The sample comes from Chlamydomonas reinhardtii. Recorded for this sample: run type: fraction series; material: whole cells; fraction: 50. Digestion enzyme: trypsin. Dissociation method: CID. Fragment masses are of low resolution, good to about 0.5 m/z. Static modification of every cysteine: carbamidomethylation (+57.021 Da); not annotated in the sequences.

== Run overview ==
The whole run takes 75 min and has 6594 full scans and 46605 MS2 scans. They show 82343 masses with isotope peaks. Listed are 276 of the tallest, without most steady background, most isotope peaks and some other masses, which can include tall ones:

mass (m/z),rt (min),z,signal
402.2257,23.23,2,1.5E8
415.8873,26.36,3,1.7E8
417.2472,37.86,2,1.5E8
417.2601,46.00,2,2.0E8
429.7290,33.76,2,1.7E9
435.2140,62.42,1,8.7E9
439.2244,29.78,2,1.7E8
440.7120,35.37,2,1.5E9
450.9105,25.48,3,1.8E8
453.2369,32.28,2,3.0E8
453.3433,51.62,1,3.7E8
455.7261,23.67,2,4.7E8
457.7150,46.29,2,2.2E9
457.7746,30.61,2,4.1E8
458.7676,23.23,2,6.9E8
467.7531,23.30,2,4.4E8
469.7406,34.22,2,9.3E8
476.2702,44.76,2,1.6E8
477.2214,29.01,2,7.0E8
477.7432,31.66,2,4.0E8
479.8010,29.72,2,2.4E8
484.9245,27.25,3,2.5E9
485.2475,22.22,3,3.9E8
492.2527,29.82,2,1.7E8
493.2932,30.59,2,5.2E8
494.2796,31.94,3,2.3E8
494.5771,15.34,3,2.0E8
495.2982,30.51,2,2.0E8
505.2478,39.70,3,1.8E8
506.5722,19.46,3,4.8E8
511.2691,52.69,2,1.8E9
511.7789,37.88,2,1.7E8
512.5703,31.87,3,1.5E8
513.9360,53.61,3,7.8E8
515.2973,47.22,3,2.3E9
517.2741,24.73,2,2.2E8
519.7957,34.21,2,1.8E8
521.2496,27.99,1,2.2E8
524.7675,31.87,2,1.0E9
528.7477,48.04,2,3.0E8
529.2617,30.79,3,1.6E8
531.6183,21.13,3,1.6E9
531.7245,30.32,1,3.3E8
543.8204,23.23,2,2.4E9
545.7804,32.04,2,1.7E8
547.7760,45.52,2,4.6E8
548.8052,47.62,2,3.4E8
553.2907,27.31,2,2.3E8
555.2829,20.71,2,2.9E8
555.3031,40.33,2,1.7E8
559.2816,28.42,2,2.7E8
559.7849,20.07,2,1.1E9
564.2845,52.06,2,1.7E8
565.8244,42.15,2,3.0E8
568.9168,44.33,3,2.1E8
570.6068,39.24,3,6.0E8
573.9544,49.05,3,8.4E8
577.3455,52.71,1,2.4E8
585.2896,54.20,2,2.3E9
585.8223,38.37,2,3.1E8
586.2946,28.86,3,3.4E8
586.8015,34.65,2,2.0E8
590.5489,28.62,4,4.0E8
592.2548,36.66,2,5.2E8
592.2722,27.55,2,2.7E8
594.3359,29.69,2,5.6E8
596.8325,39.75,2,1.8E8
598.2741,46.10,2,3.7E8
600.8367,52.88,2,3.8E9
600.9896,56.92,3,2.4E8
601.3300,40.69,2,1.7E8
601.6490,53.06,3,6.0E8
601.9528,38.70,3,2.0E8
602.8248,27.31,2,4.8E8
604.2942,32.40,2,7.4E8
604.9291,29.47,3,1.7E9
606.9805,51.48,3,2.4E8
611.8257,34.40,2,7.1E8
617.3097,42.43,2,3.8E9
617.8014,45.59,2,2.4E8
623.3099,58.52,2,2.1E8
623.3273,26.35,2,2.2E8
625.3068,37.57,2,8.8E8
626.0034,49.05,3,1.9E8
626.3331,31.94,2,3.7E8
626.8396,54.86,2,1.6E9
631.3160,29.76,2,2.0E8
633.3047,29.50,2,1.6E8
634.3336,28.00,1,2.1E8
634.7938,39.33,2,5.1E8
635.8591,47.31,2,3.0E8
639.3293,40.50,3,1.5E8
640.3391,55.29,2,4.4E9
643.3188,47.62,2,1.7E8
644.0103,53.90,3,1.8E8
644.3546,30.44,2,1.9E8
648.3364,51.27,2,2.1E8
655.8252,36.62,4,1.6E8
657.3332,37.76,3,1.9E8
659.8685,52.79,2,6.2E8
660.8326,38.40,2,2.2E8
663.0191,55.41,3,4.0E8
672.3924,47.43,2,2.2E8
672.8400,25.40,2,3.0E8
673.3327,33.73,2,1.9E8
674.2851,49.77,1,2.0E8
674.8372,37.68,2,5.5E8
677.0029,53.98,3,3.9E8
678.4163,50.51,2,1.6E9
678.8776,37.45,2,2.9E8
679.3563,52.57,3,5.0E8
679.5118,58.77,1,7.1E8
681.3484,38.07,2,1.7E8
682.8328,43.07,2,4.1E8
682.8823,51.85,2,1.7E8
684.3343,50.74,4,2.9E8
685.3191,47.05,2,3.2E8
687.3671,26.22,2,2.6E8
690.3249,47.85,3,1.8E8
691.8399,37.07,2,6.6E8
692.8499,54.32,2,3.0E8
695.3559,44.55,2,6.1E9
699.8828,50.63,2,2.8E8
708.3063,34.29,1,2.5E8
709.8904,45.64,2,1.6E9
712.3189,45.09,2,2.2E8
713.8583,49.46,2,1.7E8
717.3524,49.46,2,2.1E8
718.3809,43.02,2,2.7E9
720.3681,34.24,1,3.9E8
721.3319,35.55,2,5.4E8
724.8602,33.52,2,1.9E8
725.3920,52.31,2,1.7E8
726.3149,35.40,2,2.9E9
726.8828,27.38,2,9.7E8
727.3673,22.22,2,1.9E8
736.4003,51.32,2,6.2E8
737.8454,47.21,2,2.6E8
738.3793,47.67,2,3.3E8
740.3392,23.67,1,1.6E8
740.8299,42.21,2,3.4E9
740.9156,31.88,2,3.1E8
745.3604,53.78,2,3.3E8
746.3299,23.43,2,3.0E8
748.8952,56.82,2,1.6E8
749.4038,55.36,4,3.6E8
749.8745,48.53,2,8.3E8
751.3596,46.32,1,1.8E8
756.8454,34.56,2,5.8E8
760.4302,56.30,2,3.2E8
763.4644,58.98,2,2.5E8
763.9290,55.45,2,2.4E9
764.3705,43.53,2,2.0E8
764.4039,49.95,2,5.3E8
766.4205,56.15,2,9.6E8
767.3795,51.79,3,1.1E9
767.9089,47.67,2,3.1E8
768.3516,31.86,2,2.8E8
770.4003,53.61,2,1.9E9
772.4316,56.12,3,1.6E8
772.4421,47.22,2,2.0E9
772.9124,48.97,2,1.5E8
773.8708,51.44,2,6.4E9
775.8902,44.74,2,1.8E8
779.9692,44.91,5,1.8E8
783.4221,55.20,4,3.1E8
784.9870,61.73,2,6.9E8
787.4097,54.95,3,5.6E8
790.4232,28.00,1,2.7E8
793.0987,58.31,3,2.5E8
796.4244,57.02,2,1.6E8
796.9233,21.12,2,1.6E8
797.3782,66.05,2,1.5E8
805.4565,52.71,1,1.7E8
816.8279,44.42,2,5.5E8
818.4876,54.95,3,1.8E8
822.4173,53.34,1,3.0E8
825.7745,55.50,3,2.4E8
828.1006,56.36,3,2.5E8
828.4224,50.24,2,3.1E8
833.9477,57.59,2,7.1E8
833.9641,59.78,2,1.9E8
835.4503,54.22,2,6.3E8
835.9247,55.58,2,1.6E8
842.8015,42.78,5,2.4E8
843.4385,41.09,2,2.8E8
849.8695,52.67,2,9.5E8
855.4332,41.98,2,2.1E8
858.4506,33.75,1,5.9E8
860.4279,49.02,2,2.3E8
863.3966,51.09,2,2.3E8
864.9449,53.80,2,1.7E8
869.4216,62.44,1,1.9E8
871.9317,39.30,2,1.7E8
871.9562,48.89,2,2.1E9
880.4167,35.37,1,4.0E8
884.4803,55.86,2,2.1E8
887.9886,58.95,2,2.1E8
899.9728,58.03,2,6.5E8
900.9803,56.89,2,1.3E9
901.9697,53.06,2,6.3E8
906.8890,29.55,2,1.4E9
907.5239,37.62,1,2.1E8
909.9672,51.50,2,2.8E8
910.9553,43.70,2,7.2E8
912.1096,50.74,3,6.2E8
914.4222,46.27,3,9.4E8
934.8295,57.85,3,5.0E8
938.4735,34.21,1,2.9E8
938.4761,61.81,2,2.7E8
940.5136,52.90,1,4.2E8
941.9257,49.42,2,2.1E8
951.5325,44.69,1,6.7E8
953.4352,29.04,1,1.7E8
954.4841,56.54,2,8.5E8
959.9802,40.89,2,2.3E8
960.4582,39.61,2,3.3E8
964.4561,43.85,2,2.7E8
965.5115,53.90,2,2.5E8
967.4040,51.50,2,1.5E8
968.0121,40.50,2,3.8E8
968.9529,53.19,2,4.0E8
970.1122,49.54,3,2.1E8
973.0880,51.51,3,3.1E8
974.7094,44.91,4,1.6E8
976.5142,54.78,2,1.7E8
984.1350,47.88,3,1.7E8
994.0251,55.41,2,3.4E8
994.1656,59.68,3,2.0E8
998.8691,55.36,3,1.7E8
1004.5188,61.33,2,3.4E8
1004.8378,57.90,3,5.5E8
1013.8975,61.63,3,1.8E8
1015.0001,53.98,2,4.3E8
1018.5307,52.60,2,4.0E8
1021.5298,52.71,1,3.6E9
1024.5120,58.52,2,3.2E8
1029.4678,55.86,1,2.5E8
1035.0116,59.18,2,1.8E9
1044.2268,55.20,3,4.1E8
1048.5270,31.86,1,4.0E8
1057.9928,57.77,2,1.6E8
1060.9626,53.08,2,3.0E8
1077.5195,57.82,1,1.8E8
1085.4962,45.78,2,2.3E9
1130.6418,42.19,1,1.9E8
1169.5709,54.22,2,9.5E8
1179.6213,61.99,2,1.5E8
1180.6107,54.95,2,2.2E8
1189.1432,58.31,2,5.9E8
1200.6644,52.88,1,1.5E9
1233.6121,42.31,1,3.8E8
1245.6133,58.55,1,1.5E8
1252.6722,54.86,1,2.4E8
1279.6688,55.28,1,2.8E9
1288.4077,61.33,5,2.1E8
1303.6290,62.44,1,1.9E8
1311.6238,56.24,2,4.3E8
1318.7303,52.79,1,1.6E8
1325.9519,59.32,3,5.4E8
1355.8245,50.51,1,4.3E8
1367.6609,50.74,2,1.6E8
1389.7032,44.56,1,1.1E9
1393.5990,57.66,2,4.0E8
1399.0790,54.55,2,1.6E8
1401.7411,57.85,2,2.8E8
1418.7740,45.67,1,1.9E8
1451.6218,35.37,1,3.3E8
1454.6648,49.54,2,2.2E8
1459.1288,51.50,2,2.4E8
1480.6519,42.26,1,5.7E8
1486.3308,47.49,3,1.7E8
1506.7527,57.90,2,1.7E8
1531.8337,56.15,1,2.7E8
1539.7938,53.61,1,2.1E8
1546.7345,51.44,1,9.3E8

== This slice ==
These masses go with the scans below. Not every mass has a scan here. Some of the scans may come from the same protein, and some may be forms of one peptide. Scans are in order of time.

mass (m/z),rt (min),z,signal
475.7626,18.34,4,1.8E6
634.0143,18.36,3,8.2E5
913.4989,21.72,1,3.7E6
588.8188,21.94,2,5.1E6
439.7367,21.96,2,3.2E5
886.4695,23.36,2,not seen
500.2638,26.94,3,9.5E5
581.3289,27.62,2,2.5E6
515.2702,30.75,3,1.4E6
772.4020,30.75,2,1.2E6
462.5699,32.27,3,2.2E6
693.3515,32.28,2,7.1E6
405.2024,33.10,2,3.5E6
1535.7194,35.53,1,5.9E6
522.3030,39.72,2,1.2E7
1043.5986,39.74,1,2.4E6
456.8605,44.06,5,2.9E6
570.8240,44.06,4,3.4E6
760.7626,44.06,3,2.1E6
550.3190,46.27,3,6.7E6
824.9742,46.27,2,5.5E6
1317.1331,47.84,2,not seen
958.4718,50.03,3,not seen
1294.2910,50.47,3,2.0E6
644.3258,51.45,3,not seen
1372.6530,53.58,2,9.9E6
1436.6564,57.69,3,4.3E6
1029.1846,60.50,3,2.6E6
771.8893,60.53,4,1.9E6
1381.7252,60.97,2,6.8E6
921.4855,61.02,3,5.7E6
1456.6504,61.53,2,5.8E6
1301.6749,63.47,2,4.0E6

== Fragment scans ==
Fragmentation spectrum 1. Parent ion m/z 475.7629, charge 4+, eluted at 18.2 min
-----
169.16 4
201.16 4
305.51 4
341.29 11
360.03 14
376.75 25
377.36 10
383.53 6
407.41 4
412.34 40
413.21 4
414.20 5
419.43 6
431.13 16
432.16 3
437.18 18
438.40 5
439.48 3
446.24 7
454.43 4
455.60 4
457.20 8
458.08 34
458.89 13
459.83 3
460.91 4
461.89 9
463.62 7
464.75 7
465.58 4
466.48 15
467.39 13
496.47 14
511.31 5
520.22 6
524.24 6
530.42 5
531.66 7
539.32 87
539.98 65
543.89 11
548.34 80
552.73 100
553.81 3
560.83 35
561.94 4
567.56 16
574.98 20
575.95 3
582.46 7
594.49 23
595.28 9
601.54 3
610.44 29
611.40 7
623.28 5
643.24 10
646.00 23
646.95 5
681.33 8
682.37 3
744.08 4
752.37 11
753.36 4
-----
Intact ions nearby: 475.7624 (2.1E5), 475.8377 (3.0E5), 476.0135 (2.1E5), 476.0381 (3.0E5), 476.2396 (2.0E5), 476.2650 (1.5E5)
Best hit: AEAAAPVAAAPATPHAEVKK, probability 0.99
From: alcohol dehydrogenase (adhE, Q1RS84)
Identified fragments: 201.16 (b2), 341.29 (b8 2+), 360.03 (y10 3+), 412.34 (b10 2+), 414.20 (b5), 431.13 (y13 3+), 496.47 (b12 2+ or y15 3+), 511.31 (b6), 539.32 (y10 2+), 543.89 (y17 3+), 567.56 (y18 3+), 574.98 (y11 2+), 610.44 (y12 2+ or b7), 646.00 (y13 2+), 681.33 (b8), 682.37 (b8 M+1), 744.08 (y15 2+), 752.37 (b9), 753.36 (b9 M+1)

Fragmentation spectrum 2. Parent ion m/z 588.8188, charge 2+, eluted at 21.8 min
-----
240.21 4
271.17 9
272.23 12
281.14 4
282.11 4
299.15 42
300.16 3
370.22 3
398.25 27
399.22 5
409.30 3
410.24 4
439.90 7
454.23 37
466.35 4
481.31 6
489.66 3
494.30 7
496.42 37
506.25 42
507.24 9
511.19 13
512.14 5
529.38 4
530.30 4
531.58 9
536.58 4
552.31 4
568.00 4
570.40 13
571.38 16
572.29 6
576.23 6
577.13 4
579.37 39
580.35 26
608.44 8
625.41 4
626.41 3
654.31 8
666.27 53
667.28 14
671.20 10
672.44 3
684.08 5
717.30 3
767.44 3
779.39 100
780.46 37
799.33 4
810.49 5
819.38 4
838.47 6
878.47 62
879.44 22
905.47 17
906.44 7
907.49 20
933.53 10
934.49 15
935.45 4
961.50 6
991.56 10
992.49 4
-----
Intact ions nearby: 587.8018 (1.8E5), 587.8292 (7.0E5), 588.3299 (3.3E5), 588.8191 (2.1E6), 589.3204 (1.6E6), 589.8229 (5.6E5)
Best hit: NALVLCPHPR, probability 0.99
From: alcohol dehydrogenase (adhE, Q1RS84)
Identified fragments: 271.17 (a3), 272.23 (y2), 281.14 (b3-H2O), 299.15 (b3), 370.22 (a4), 398.25 (b4), 399.22 (b4 M+1), 409.30 (y3), 494.30 (b5-NH3), 496.42 (y8 2+), 506.25 (y4), 507.24 (y4 M+1), 511.19 (b5), 512.14 (b5 M+1), 579.37 (parent-H2O 2+), 654.31 (b6-NH3), 666.27 (y5), 667.28 (y5 M+1), 671.20 (b6), 779.39 (y6), 780.46 (y6 M+1), 878.47 (y7), 879.44 (y7 M+1), 905.47 (b8), 906.44 (b8 M+1), 991.56 (y8), 992.49 (y8 M+1)

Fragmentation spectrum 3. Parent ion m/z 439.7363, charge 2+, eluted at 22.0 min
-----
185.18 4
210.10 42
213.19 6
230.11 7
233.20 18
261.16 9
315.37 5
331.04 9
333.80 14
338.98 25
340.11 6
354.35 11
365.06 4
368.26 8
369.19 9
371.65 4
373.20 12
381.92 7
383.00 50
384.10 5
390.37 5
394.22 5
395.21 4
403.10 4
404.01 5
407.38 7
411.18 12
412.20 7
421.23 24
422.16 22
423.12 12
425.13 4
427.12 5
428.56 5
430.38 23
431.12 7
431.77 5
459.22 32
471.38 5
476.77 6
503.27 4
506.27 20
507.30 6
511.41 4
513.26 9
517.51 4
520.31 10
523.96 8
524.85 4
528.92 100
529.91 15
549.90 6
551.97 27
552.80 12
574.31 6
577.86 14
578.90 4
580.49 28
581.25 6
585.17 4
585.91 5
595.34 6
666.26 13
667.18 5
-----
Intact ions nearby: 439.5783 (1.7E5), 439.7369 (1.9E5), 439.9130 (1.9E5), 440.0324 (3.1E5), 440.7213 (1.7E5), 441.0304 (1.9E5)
Best hit: VLCPHPR, probability 0.25
From: alcohol dehydrogenase (adhE, Q1RS84), if the peptide is right
Identified fragments: 185.18 (a2), 213.19 (b2), 333.80 (y5 2+), 373.20 (b3), 506.27 (y4), 507.30 (y4 M+1), 666.26 (y5), 667.18 (y5 M+1)

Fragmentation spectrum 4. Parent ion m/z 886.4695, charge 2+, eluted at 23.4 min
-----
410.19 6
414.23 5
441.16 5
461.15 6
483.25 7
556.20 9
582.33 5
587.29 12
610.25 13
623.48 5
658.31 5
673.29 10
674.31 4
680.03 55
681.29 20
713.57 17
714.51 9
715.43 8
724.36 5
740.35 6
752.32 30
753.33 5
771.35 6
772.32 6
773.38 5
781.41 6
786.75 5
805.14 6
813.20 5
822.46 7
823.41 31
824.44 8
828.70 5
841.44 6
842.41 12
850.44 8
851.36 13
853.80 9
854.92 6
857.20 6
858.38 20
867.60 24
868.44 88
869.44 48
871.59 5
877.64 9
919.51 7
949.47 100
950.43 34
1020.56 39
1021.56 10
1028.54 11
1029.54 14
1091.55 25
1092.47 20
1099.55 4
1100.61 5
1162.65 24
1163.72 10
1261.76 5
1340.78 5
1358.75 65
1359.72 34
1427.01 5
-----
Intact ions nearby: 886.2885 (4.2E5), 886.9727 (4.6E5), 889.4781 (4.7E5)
Against scan 1, this peptide measures about 128.10 Da lighter. Shared peaks include scan 1's b5, b8 and b9. Shifted by that mass, divided by the ion's charge: that scan's y15 2+ to 680.03 (y14 2+ here).
Best hit: AEAAAPVAAAPATPHAEVK, probability 0.99
From: alcohol dehydrogenase (adhE, Q1RS84)
Identified fragments: 414.23 (b5), 483.25 (a6), 582.33 (a7), 610.25 (b7), 680.03 (y14 2+), 681.29 (b8), 724.36 (a9), 752.32 (b9), 753.33 (b9 M+1), 781.41 (y7), 823.41 (b10), 824.44 (b10 M+1), 877.64 (parent-H2O 2+), 949.47 (y9), 950.43 (y9 M+1), 1020.56 (y10), 1021.56 (y10 M+1), 1091.55 (y11), 1162.65 (y12), 1163.72 (y12 M+1), 1261.76 (y13), 1340.78 (y14-H2O), 1358.75 (y14), 1359.72 (y14 M+1)

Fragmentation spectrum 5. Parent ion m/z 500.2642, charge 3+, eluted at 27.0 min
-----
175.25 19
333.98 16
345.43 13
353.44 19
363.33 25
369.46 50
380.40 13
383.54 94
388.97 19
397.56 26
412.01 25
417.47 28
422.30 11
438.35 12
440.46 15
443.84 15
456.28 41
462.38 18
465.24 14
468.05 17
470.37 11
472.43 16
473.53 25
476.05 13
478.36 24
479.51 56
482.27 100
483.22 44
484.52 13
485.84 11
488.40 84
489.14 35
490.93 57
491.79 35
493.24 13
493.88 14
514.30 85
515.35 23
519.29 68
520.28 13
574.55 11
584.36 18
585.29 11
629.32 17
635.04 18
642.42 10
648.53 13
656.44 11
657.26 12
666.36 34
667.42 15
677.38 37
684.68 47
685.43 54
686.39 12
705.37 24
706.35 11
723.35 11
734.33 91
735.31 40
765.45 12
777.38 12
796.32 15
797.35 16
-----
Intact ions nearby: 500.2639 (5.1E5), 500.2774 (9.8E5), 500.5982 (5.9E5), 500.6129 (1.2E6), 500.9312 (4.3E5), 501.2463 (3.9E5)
Best hit: QLVHQTSWGVSTR, probability 0.99
From: proline--tRNA ligase (CHLRE_09g406200v5, A0A2K3DFA0)
Identified fragments: 175.25 (y1), 353.44 (y6 2+), 363.33 (y3), 462.38 (y4), 478.36 (b4), 490.93 (b8 2+), 519.29 (y5), 520.28 (y5 M+1), 629.32 (y11 2+), 705.37 (y6), 706.35 (y6 M+1)

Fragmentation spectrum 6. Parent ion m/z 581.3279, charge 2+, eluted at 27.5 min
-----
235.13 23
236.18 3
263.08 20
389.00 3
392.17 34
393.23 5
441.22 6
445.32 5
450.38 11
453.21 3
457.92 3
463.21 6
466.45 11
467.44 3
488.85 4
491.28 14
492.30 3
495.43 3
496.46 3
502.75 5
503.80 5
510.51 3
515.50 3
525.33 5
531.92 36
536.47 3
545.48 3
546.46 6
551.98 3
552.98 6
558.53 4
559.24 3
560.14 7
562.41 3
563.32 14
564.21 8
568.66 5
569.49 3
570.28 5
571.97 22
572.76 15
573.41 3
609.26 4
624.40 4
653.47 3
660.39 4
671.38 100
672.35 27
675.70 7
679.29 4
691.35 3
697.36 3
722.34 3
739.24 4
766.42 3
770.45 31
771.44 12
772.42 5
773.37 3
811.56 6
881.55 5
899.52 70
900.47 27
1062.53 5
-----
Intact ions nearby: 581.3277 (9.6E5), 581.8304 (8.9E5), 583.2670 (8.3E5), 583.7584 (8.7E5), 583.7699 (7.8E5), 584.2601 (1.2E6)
Best hit: VYEVPELGKK, probability 0.99
From: alcohol dehydrogenase (adhE, Q1RS84)
Identified fragments: 235.13 (a2), 263.08 (b2), 392.17 (b3), 393.23 (b3 M+1), 445.32 (y4), 450.38 (y8 2+), 463.21 (a4), 491.28 (b4), 492.30 (b4 M+1), 531.92 (y9 2+), 570.28 (b5-H2O), 653.47 (y6-H2O), 671.38 (y6), 672.35 (y6 M+1), 770.45 (y7), 771.44 (y7 M+1), 881.55 (y8-H2O), 899.52 (y8), 900.47 (y8 M+1), 1062.53 (y9)

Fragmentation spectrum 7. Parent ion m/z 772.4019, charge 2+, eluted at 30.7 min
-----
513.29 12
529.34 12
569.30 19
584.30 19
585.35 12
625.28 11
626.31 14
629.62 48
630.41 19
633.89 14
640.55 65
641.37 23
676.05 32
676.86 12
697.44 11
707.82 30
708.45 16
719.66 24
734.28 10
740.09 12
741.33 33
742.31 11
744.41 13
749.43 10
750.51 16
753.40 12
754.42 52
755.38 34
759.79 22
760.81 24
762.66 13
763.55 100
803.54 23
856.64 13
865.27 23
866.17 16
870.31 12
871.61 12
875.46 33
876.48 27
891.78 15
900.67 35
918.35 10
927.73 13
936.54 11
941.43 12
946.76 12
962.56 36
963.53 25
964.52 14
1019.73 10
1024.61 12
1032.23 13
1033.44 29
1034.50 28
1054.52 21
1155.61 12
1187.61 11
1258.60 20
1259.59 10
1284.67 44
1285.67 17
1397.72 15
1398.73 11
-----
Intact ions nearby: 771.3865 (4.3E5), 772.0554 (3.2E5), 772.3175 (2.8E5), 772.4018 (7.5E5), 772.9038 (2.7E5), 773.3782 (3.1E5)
Best hit: ERAPATDEALTELK, probability 0.99
From: alcohol dehydrogenase (adhE, Q1RS84)
Identified fragments: 626.31 (b6), 741.33 (b7), 742.31 (b7 M+1), 763.55 (parent-H2O 2+), 803.54 (y7), 870.31 (b8), 918.35 (y8), 941.43 (b9), 1054.52 (b10), 1155.61 (b11), 1187.61 (y11), 1258.60 (y12), 1259.59 (y12 M+1), 1284.67 (b12), 1285.67 (b12 M+1), 1397.72 (b13), 1398.73 (b13 M+1)

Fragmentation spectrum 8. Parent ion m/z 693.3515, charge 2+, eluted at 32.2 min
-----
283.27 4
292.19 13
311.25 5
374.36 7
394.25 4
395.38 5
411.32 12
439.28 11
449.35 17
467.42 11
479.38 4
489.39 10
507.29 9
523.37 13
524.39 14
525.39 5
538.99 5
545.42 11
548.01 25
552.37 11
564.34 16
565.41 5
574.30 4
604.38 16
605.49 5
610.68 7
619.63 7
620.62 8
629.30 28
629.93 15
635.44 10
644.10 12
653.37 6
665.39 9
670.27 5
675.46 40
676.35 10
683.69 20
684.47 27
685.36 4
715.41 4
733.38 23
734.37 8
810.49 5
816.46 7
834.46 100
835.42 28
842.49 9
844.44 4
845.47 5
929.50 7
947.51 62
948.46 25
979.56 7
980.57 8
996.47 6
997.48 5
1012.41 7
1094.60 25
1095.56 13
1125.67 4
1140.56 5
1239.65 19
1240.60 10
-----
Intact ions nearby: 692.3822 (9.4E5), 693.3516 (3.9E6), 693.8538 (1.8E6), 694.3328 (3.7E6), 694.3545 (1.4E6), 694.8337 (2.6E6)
Best hit: GAYFLTEDDKVK, probability 0.99
From: alcohol dehydrogenase (adhE, Q1RS84)
Identified fragments: 292.19 (b3), 374.36 (y3), 411.32 (a4), 439.28 (b4), 489.39 (y4), 524.39 (a5), 548.01 (y9 2+), 552.37 (b5), 604.38 (y5), 605.49 (y5 M+1), 629.30 (y10 2+), 635.44 (b6-H2O), 653.37 (b6), 684.47 (parent-H2O 2+), 715.41 (y6-H2O), 733.38 (y6), 734.37 (y6 M+1), 816.46 (y7-H2O), 834.46 (y7), 835.42 (y7 M+1), 929.50 (y8-H2O), 947.51 (y8), 948.46 (y8 M+1), 1012.41 (b9), 1094.60 (y9), 1095.56 (y9 M+1), 1140.56 (b10), 1239.65 (b11), 1240.60 (b11 M+1)

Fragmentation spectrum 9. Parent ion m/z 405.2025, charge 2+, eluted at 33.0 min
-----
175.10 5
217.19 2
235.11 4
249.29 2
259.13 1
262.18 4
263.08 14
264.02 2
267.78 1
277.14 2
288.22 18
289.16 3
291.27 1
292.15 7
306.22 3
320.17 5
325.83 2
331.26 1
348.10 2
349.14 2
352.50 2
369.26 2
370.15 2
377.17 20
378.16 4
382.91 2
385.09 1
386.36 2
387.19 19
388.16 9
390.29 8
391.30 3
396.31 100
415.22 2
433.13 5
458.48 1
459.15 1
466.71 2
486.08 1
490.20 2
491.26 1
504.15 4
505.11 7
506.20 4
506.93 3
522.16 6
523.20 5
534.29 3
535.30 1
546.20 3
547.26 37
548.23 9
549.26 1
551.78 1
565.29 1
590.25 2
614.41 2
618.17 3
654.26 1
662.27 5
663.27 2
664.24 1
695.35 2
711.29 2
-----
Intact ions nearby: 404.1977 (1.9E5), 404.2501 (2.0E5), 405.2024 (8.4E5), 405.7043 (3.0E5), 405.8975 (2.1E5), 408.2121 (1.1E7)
Best hit: FDGLAMR, probability 0.99
From: alcohol dehydrogenase (adhE, Q1RS84)
Identified fragments: 175.10 (y1), 235.11 (a2), 263.08 (b2), 288.22 (y2-H2O), 292.15 (a3), 306.22 (y2), 320.17 (b3), 377.17 (y3), 378.16 (y3 M+1), 396.31 (parent-H2O 2+), 433.13 (b4), 490.20 (y4), 504.15 (b5), 547.26 (y5), 548.23 (y5 M+1), 662.27 (y6), 663.27 (y6 M+1)

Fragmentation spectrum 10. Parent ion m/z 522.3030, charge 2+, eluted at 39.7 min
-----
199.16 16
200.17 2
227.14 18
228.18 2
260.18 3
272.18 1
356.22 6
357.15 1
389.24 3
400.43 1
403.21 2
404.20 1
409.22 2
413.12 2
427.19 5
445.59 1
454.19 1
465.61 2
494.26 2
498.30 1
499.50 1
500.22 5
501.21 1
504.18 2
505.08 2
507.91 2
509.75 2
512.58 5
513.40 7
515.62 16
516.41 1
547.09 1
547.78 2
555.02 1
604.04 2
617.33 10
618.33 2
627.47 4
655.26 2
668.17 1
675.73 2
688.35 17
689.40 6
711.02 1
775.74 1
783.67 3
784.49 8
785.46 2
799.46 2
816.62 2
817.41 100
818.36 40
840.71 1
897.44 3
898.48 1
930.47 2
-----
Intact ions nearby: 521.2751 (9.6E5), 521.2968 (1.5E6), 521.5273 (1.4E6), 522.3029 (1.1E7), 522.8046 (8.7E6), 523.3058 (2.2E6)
Best hit: LIEAVEELK, probability 0.99
From: alcohol dehydrogenase (adhE, Q1RS84)
Identified fragments: 199.16 (a2), 227.14 (b2), 260.18 (y2), 356.22 (b3), 357.15 (b3 M+1), 389.24 (y3), 427.19 (b4), 500.22 (y4-H2O), 513.40 (parent-H2O 2+), 617.33 (y5), 618.33 (y5 M+1), 655.26 (b6), 688.35 (y6), 689.40 (y6 M+1), 784.49 (b7), 785.46 (b7 M+1), 799.46 (y7-H2O), 817.41 (y7), 818.36 (y7 M+1), 897.44 (b8), 898.48 (b8 M+1), 930.47 (y8)

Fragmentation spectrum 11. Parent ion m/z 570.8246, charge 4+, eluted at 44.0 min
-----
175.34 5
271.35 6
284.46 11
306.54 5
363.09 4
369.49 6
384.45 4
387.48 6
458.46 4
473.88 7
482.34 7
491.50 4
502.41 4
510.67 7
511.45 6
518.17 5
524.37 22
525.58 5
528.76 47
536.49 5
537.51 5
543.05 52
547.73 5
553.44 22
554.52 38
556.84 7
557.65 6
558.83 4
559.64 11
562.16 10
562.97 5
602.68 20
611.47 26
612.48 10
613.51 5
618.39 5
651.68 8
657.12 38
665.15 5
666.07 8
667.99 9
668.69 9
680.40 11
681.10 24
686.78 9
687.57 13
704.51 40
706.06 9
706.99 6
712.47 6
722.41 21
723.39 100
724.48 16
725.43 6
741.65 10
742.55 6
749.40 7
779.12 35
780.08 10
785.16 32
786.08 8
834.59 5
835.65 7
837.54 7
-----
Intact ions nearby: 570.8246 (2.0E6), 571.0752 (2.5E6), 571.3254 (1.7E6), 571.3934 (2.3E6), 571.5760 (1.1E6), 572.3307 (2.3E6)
Best hit: LGAAYHVPHGLANAALISHVIR, probability 0.99
From: alcohol dehydrogenase (adhE, Q1RS84)
Identified fragments: 175.34 (y1), 387.48 (y3), 524.37 (y4), 602.68 (y17 3+), 611.47 (y5), 612.48 (y5 M+1), 651.68 (b13 2+), 657.12 (y18 3+), 667.99 (y13 2+), 686.78 (b14 2+), 704.51 (y20 3+), 712.47 (b7), 722.41 (b15 2+), 723.39 (y21 3+), 779.12 (b16 2+), 785.16 (y15 2+), 834.59 (y16 2+), 835.65 (b17 2+), 837.54 (y7)

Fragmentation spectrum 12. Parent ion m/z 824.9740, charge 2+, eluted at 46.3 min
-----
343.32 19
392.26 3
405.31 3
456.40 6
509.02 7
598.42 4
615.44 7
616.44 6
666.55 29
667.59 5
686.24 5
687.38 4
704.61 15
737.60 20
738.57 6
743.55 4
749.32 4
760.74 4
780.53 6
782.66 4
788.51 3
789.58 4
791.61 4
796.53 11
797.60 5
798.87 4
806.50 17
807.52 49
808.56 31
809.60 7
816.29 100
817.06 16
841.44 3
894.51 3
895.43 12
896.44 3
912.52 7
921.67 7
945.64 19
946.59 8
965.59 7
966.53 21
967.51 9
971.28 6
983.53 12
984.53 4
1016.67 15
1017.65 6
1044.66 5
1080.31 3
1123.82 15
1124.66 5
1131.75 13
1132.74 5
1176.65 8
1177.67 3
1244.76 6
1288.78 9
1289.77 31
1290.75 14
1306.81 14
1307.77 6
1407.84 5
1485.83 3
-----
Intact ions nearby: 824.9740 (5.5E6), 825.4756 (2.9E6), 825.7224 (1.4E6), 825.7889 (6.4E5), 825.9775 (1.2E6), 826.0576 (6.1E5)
Best hit: QLYLDAHAAPILPVK, probability 0.99
From: alcohol dehydrogenase (adhE, Q1RS84)
Identified fragments: 343.32 (y3), 405.31 (b3), 456.40 (y4), 509.02 (y10 2+), 615.44 (b5-H2O), 666.55 (y6), 667.59 (y6 M+1), 704.61 (y13 2+ or b6), 737.60 (y7), 738.57 (y7 M+1), 791.61 (y8-NH3), 816.29 (parent-H2O 2+), 841.44 (b7), 894.51 (b8-H2O), 895.43 (b8-NH3), 896.44 (b8-NH3 M+1), 912.52 (b8), 945.64 (y9), 946.59 (y9 M+1), 965.59 (b9-H2O), 966.53 (b9-NH3), 967.51 (b9-NH3 M+1), 983.53 (b9), 984.53 (b9 M+1), 1016.67 (y10), 1017.65 (y10 M+1), 1131.75 (y11), 1132.74 (y11 M+1), 1176.65 (b11-NH3), 1177.67 (b11-NH3 M+1), 1244.76 (y12), 1288.78 (b12-H2O), 1289.77 (b12-NH3), 1290.75 (b12-NH3 M+1), 1306.81 (b12), 1307.77 (b12 M+1), 1407.84 (y13), 1485.83 (b14-NH3)

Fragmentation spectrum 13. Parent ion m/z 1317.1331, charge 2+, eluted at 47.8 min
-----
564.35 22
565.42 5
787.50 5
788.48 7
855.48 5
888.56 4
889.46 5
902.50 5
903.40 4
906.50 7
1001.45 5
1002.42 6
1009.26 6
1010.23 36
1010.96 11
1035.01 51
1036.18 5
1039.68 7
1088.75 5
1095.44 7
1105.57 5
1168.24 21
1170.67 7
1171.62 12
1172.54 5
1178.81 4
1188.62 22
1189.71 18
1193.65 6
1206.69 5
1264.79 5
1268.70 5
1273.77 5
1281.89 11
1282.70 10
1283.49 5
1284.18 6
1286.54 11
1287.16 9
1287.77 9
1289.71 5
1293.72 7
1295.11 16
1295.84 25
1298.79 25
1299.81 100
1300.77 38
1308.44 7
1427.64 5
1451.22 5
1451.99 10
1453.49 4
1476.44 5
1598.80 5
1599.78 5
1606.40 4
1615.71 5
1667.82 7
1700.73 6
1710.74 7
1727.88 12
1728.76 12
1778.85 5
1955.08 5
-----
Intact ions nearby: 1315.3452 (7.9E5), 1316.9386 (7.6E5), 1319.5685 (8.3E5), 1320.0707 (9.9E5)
Best hit: RAQTAQAQYSTYTQEQVDEIFR, probability 0.90
From: alcohol dehydrogenase (adhE, Q1RS84)
Identified fragments: 564.35 (y4), 565.42 (y4 M+1), 855.48 (b8), 888.56 (y7-H2O), 889.46 (y7-NH3), 906.50 (y7), 1001.45 (b9-NH3), 1105.57 (b10), 1188.62 (b11-H2O), 1189.71 (b11-H2O M+1), 1206.69 (b11), 1264.79 (y10), 1427.64 (y11), 1615.71 (y13), 1710.74 (b15-NH3), 1727.88 (b15), 1728.76 (b15 M+1), 1778.85 (y14), 1955.08 (b17)

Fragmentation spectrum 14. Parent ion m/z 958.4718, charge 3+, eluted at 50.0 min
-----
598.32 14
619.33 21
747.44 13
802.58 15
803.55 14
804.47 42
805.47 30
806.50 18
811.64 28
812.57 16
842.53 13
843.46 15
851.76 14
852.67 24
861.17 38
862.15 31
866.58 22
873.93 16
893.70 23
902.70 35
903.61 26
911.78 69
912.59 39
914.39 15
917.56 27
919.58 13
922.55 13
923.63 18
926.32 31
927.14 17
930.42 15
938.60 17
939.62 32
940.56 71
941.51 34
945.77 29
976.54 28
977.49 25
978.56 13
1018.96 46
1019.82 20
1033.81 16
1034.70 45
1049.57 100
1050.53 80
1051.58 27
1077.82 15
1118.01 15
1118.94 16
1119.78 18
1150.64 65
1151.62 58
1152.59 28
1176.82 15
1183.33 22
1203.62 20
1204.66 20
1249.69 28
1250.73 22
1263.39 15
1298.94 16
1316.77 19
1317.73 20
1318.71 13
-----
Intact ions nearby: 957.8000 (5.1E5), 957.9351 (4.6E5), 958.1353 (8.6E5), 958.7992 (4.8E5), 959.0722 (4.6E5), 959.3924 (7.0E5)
Best hit: KATMVCIPTTSGTGSEVTPFSVVTDER picked at isotope +3, probability 0.90
From: alcohol dehydrogenase (adhE, Q1RS84)
Identified fragments: 619.33 (y5), 802.58 (b16-H2O 2+), 804.47 (b7), 805.47 (y7), 806.50 (y7 M+1), 811.64 (b16 2+), 861.17 (b17 2+), 911.78 (b18 2+), 1033.81 (b20 2+ or y20 2+), 1049.57 (y9), 1050.53 (y9 M+1), 1150.64 (y10), 1151.62 (y10 M+1), 1249.69 (y11), 1250.73 (y11 M+1)

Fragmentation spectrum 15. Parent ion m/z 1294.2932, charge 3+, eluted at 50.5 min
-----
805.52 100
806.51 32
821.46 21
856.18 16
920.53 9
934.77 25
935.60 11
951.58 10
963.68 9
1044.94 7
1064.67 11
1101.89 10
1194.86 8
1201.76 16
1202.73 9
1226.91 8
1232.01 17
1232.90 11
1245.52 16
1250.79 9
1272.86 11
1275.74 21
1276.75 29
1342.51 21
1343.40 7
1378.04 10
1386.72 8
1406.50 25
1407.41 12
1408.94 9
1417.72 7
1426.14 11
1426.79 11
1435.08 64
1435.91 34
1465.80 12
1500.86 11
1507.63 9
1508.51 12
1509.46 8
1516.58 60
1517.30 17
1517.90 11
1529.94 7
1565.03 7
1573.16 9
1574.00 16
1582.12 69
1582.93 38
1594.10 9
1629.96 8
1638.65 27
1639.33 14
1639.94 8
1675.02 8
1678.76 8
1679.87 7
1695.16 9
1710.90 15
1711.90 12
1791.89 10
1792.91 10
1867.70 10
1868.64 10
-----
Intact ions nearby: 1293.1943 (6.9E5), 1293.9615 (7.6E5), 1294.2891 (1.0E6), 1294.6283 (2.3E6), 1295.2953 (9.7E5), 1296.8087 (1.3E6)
Best hit: MACELIMYGGAGHTSVLYTN(deam)PLNNAHIQQYQSAVK, probability 0.55; else MACELIMYGGAGHTSVLYTNPLN(deam)NAHIQQYQSAVK, probability 0.15; else MACELIMYGGAGHTSVLYTNPLNNAHIQQYQSAVK picked at isotope +1, probability 0.15
From: alcohol dehydrogenase (adhE, Q1RS84)
Identified fragments (first sequence): 805.52 (y7-H2O), 806.51 (y7-H2O M+1), 856.18 (y15 2+), 951.58 (y8), 1064.67 (y9), 1201.76 (y10), 1202.73 (y10 M+1), 1250.79 (y34 3+), 1272.86 (y11), 1386.72 (y12), 1435.08 (y27 2+), 1465.80 (b27 2+), 1500.86 (y13), 1516.58 (y28 2+), 1529.94 (b28 2+), 1582.12 (y29 2+), 1594.10 (b29 2+), 1629.96 (y30-H2O 2+), 1678.76 (b16), 1679.87 (b16 M+1), 1710.90 (y15), 1711.90 (y15 M+1), 1791.89 (b17), 1792.91 (b17 M+1)

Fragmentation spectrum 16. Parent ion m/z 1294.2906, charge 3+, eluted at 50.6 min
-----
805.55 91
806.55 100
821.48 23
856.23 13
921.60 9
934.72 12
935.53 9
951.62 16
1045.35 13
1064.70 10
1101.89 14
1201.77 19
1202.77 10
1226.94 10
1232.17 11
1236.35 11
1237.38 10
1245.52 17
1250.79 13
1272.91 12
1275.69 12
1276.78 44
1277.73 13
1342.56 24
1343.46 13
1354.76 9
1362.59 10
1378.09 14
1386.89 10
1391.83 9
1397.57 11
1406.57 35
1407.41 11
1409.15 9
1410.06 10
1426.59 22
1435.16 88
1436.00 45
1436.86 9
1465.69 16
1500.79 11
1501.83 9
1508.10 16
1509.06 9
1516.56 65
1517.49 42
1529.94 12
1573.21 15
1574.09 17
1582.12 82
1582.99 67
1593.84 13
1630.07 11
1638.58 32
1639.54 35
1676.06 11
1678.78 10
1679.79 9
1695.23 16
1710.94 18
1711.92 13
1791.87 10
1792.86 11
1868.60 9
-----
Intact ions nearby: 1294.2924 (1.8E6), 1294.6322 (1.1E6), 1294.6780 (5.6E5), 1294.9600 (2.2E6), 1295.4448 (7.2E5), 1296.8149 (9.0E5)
Best hit: MACELIMYGGAGHTSVLYTN(deam)PLNNAHIQQYQSAVK, probability 0.40; else MACELIMYGGAGHTSVLYTNPLN(deam)NAHIQQYQSAVK, probability 0.35; else MACELIMYGGAGHTSVLYTNPLNN(deam)AHIQQYQSAVK, probability 0.20
From: alcohol dehydrogenase (adhE, Q1RS84)
Identified fragments (first sequence): 805.55 (y7-H2O), 821.48 (a7), 856.23 (y15 2+), 951.62 (y8), 1064.70 (y9), 1201.77 (y10), 1202.77 (y10 M+1), 1272.91 (y11), 1386.89 (y12), 1391.83 (b13), 1406.57 (y26 2+), 1409.15 (b26 2+), 1435.16 (y27 2+), 1465.69 (b27 2+), 1500.79 (y13), 1501.83 (y13 M+1), 1516.56 (y28 2+), 1529.94 (b28 2+), 1582.12 (y29 2+), 1593.84 (b29 2+), 1638.58 (y30 2+), 1678.78 (b16), 1679.79 (b16 M+1), 1710.94 (y15), 1711.92 (y15 M+1), 1791.87 (b17), 1792.86 (b17 M+1)

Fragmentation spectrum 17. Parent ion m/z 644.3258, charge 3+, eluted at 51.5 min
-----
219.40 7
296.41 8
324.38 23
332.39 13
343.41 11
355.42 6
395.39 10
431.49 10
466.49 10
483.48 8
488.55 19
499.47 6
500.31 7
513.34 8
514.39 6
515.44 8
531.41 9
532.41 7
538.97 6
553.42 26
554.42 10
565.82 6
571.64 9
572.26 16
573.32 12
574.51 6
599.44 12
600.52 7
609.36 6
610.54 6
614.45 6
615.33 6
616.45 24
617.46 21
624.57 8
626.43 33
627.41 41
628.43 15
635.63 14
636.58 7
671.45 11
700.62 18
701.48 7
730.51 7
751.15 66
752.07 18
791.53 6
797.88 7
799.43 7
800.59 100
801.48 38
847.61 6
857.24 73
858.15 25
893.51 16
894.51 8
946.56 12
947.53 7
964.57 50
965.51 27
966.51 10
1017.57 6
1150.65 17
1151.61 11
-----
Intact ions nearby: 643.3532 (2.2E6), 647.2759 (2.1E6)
Best hit: AFIVTDKPLFDMGYADK, probability 0.99
From: alcohol dehydrogenase (adhE, Q1RS84)
Identified fragments: 219.40 (b2), 332.39 (b3), 431.49 (b4), 553.42 (y5), 554.42 (y5 M+1), 624.57 (b11 2+), 700.62 (y12 2+), 751.15 (y13 2+), 799.43 (y7), 800.59 (y14 2+), 857.24 (y15 2+), 946.56 (y8), 947.53 (y8 M+1)

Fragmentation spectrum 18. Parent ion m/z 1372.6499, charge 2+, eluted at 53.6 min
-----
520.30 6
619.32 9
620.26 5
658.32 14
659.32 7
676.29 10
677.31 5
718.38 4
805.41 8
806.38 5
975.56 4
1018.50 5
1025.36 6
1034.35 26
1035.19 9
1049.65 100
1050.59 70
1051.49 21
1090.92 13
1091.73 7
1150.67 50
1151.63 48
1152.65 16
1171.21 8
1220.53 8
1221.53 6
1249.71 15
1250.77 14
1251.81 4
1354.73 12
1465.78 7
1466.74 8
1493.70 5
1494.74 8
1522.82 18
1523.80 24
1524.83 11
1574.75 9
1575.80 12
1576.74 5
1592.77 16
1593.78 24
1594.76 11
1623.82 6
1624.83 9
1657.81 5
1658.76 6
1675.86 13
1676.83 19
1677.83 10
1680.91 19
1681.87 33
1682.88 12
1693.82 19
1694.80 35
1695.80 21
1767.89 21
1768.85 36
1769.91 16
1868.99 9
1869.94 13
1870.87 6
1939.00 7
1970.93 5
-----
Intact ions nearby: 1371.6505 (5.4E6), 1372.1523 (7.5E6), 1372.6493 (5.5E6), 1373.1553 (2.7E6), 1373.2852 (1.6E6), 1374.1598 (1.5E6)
Best hit: ATMVCIPTTSGTGSEVTPFSVVTDER picked at isotope +2, probability 0.99
From: alcohol dehydrogenase (adhE, Q1RS84)
Identified fragments: 520.30 (y4), 619.32 (y5), 620.26 (y5 M+1), 658.32 (b6-H2O), 676.29 (b6), 677.31 (b6 M+1), 718.38 (y6), 805.41 (y7), 806.38 (y7 M+1), 975.56 (b9), 1034.35 (y20 2+), 1049.65 (y9), 1050.59 (y9 M+1), 1090.92 (y21 2+), 1150.67 (y10), 1220.53 (b12), 1221.53 (b12 M+1), 1249.71 (y11), 1250.77 (y11 M+1), 1465.78 (y13), 1493.70 (b15), 1522.82 (y14), 1574.75 (b16-H2O), 1592.77 (b16), 1623.82 (y15), 1675.86 (b17-H2O), 1680.91 (y16), 1693.82 (b17), 1767.89 (y17), 1868.99 (y18)

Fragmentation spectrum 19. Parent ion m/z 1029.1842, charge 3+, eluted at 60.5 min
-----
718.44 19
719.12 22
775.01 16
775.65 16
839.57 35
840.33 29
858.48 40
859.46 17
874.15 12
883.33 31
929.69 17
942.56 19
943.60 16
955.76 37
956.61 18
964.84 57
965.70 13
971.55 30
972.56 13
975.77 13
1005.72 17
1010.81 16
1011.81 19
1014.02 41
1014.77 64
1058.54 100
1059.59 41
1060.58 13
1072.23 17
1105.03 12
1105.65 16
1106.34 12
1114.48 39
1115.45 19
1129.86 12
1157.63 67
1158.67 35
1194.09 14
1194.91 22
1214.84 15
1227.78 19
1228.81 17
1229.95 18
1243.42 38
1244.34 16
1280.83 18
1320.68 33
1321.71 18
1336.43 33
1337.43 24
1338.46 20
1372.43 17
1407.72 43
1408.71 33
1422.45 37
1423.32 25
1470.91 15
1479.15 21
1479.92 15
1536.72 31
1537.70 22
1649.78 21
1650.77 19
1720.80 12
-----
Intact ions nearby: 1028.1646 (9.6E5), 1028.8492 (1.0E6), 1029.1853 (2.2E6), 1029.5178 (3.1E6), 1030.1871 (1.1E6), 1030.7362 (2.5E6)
Best hit: KLTAWGGIDALTHALESYVSICATDYTK picked at isotope +1, probability 0.99
From: alcohol dehydrogenase (adhE, Q1RS84)
Identified fragments: 718.44 (b14 2+), 775.01 (b15 2+), 839.57 (b16 2+), 858.48 (y7), 859.46 (y7 M+1), 874.15 (b17-H2O 2+), 883.33 (b17 2+), 929.69 (y16 2+), 942.56 (b9), 955.76 (b18-H2O 2+), 964.84 (b18 2+), 971.55 (y8), 972.56 (y8 M+1), 1014.02 (b19 2+), 1058.54 (y9), 1059.59 (y9 M+1), 1072.23 (y19 2+), 1114.48 (b21 2+), 1129.86 (y20 2+), 1157.63 (y10), 1158.67 (y10 M+1), 1194.09 (b22 2+), 1214.84 (y22 2+), 1227.78 (b12), 1228.81 (b12 M+1), 1229.95 (b23 2+), 1243.42 (y23 2+), 1320.68 (y11), 1321.71 (y11 M+1), 1336.43 (y24 2+), 1407.72 (y12), 1408.71 (y12 M+1), 1422.45 (y26 2+), 1536.72 (y13), 1537.70 (y13 M+1), 1649.78 (y14), 1650.77 (y14 M+1), 1720.80 (y15)

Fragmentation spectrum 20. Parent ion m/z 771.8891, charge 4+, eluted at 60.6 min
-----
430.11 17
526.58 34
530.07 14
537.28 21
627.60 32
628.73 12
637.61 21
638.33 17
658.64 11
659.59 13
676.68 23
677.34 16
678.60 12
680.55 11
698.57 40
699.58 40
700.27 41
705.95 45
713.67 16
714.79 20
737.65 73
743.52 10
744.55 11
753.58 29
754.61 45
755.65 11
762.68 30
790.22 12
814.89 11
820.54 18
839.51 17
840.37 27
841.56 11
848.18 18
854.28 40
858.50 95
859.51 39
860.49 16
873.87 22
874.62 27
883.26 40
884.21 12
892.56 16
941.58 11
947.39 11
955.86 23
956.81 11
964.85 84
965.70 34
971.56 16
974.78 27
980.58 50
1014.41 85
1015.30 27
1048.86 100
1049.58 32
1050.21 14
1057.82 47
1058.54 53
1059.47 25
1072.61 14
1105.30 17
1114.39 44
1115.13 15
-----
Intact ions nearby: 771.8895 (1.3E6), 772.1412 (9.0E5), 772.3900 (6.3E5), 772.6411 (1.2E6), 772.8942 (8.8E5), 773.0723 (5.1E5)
Best hit: KLTAWGGIDALTHALESYVSICATDYTK, probability 0.99
From: alcohol dehydrogenase (adhE, Q1RS84)
Identified fragments: 430.11 (y7 2+), 526.58 (y4), 530.07 (y9 2+), 627.60 (y5), 628.73 (y5 M+1), 680.55 (y6-H2O), 698.57 (y6), 714.79 (b7), 839.51 (b16 2+), 858.50 (y7), 859.51 (y7 M+1), 883.26 (b17 2+), 955.86 (b18-H2O 2+), 964.85 (b18 2+), 971.56 (y8), 1014.41 (b19 2+), 1057.82 (b20 2+), 1058.54 (y9), 1059.47 (y9 M+1), 1114.39 (b21 2+)

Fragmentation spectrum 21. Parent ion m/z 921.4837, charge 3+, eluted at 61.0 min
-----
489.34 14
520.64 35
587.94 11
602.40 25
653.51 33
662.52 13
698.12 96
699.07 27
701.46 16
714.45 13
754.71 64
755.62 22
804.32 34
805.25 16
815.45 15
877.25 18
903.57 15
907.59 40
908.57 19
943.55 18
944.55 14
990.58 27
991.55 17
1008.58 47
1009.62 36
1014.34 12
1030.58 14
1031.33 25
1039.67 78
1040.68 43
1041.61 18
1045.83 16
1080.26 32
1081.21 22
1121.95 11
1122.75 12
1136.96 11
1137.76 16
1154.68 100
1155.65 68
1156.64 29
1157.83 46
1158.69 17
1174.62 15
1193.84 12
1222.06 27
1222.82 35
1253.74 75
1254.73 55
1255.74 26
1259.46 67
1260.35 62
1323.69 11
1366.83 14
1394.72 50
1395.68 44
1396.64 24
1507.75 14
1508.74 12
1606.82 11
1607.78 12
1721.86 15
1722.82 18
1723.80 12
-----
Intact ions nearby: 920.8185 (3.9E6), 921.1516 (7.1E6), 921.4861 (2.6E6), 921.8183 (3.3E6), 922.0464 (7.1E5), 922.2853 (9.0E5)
Best hit: YPLADYALTPSMAIVDPQLVLNMPK picked at isotope +2, probability 0.98
From: alcohol dehydrogenase (adhE, Q1RS84)
Identified fragments: 489.34 (y4), 520.64 (y9 2+), 602.40 (y5), 653.51 (b12-H2O 2+), 662.52 (b12 2+), 698.12 (b13 2+), 701.46 (y6), 754.71 (b14 2+), 804.32 (b15 2+), 877.25 (y16 2+), 907.59 (b8), 908.57 (b8 M+1), 990.58 (b9-H2O), 991.55 (b9-H2O M+1), 1008.58 (b9), 1009.62 (b9 M+1), 1030.58 (b19 2+), 1039.67 (y9), 1040.68 (y9 M+1), 1080.26 (b20 2+), 1136.96 (b21 2+), 1154.68 (y10), 1155.65 (y10 M+1), 1174.62 (b11-H2O), 1193.84 (b22 2+), 1253.74 (y11), 1254.73 (y11 M+1), 1259.46 (b23 2+), 1323.69 (b12), 1366.83 (y12), 1394.72 (b13), 1395.68 (b13 M+1), 1507.75 (b14), 1508.74 (b14 M+1), 1606.82 (b15), 1607.78 (b15 M+1), 1721.86 (b16), 1722.82 (b16 M+1)

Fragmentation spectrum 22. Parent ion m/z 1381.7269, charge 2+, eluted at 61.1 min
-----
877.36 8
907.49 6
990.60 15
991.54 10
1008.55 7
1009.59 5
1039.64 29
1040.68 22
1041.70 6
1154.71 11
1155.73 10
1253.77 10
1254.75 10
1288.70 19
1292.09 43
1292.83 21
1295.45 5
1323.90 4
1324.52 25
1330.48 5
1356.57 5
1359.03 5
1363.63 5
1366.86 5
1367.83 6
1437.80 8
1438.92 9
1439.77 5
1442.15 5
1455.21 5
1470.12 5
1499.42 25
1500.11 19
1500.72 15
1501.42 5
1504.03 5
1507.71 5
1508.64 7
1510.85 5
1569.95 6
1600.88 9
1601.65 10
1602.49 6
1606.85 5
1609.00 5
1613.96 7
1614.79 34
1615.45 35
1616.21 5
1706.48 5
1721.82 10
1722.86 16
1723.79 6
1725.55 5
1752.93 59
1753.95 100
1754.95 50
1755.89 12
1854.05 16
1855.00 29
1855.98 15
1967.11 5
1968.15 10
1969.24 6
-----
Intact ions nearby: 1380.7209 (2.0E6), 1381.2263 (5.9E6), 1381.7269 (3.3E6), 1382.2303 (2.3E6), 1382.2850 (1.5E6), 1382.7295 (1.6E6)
Best hit: YPLADYALTPSMAIVDPQLVLNMPK picked at isotope +2, probability 0.85
From: alcohol dehydrogenase (adhE, Q1RS84)
Identified fragments: 907.49 (b8), 990.60 (b9-H2O), 991.54 (b9-H2O M+1), 1008.55 (b9), 1009.59 (b9 M+1), 1039.64 (y9), 1040.68 (y9 M+1), 1154.71 (y10), 1253.77 (y11), 1254.75 (y11 M+1), 1366.86 (y12), 1437.80 (y13), 1507.71 (b14), 1606.85 (b15), 1721.82 (b16), 1752.93 (y16), 1854.05 (y17), 1967.11 (y18)

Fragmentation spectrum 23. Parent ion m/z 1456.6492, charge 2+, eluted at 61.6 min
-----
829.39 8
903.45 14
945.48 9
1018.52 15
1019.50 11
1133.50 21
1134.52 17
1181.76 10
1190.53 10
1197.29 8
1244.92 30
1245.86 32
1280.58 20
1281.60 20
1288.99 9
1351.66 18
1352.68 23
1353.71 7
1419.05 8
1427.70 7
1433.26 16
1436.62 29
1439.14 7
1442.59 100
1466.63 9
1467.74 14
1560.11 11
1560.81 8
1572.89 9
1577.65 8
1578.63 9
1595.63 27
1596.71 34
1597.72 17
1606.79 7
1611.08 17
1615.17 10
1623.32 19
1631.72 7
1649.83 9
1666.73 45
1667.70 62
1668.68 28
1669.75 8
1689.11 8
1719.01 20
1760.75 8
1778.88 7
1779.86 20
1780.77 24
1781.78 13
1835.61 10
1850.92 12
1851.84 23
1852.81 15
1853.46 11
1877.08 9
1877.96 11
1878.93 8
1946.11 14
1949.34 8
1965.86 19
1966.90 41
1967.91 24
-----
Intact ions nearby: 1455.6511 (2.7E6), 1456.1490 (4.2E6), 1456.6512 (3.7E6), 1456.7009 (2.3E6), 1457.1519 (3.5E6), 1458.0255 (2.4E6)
Best hit: VDADFLANVDALAEDAFDDQCTGANPR picked at isotope +2, probability 0.80; else VDADFLAN(deam)VDALAEDAFDDQCTGANPR picked at isotope +1, probability 0.10
From: alcohol dehydrogenase (adhE, Q1RS84)
Identified fragments (first sequence): 829.39 (b8-NH3), 903.45 (y8), 945.48 (b9), 1018.52 (y9), 1019.50 (y9 M+1), 1133.50 (y10), 1134.52 (y10 M+1), 1280.58 (y11), 1351.66 (y12), 1427.70 (b14-NH3), 1466.63 (y13), 1577.65 (y14-H2O), 1578.63 (y14-NH3), 1595.63 (y14), 1666.73 (y15), 1760.75 (b17-NH3), 1779.86 (y16), 1780.77 (y16 M+1), 1850.92 (y17), 1965.86 (y18)

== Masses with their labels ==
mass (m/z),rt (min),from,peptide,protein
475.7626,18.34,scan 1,AEAAAPVAAAPATPHAEVKK,adhE
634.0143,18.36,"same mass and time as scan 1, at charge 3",AEAAAPVAAAPATPHAEVKK,adhE
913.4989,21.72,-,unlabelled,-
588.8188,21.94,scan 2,NALVLCPHPR,adhE
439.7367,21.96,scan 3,VLCPHPR (only a guess),"adhE, if the peptide is right"
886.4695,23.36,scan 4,AEAAAPVAAAPATPHAEVK,adhE
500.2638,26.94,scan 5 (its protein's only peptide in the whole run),QLVHQTSWGVSTR,proline--tRNA ligase (A0A2K3DFA0) (rests on one peptide)
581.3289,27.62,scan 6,VYEVPELGKK,adhE
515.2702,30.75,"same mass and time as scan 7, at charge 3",ERAPATDEALTELK,adhE
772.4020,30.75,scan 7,ERAPATDEALTELK,adhE
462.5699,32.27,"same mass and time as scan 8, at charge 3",GAYFLTEDDKVK,adhE
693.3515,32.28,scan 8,GAYFLTEDDKVK,adhE
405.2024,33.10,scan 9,FDGLAMR,adhE
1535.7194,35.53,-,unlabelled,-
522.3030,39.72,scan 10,LIEAVEELK,adhE
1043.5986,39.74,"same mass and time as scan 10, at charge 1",LIEAVEELK,adhE
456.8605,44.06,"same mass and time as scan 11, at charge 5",LGAAYHVPHGLANAALISHVIR,adhE
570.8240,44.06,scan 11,LGAAYHVPHGLANAALISHVIR,adhE
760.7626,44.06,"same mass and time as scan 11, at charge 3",LGAAYHVPHGLANAALISHVIR,adhE
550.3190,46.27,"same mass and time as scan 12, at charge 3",QLYLDAHAAPILPVK,adhE
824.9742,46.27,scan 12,QLYLDAHAAPILPVK,adhE
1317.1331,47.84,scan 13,RAQTAQAQYSTYTQEQVDEIFR,adhE
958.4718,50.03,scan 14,KATMVCIPTTSGTGSEVTPFSVVTDER picked at isotope +3,adhE
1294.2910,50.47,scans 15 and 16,MACELIMYGGAGHTSVLYTN(deam)PLNNAHIQQYQSAVK (uncertain),adhE
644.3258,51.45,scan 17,AFIVTDKPLFDMGYADK,adhE
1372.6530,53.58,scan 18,ATMVCIPTTSGTGSEVTPFSVVTDER picked at isotope +2,adhE
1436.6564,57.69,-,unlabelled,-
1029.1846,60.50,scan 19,KLTAWGGIDALTHALESYVSICATDYTK picked at isotope +1,adhE
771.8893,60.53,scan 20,KLTAWGGIDALTHALESYVSICATDYTK,adhE
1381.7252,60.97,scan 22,YPLADYALTPSMAIVDPQLVLNMPK picked at isotope +2,adhE
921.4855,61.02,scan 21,YPLADYALTPSMAIVDPQLVLNMPK picked at isotope +2,adhE
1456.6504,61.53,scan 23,VDADFLANVDALAEDAFDDQCTGANPR picked at isotope +2 (uncertain),adhE
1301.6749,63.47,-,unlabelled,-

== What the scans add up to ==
- Scans 1, 2, 4, 6, 7, 8, 9, 10, 11, 12, 13, 14, 15, 16, 17, 18, 19, 20, 21, 22 and 23: 18 peptides of alcohol dehydrogenase (adhE, Q1RS84). These scans cover residues 54-87, 92-113, 209-218, 347-358, 432-466, 556-572, 640-646, 654-689, 694-746, 803-824, 870-878, 896-922 and 931-945 of its 954 residues. Scan 3 may belong here too.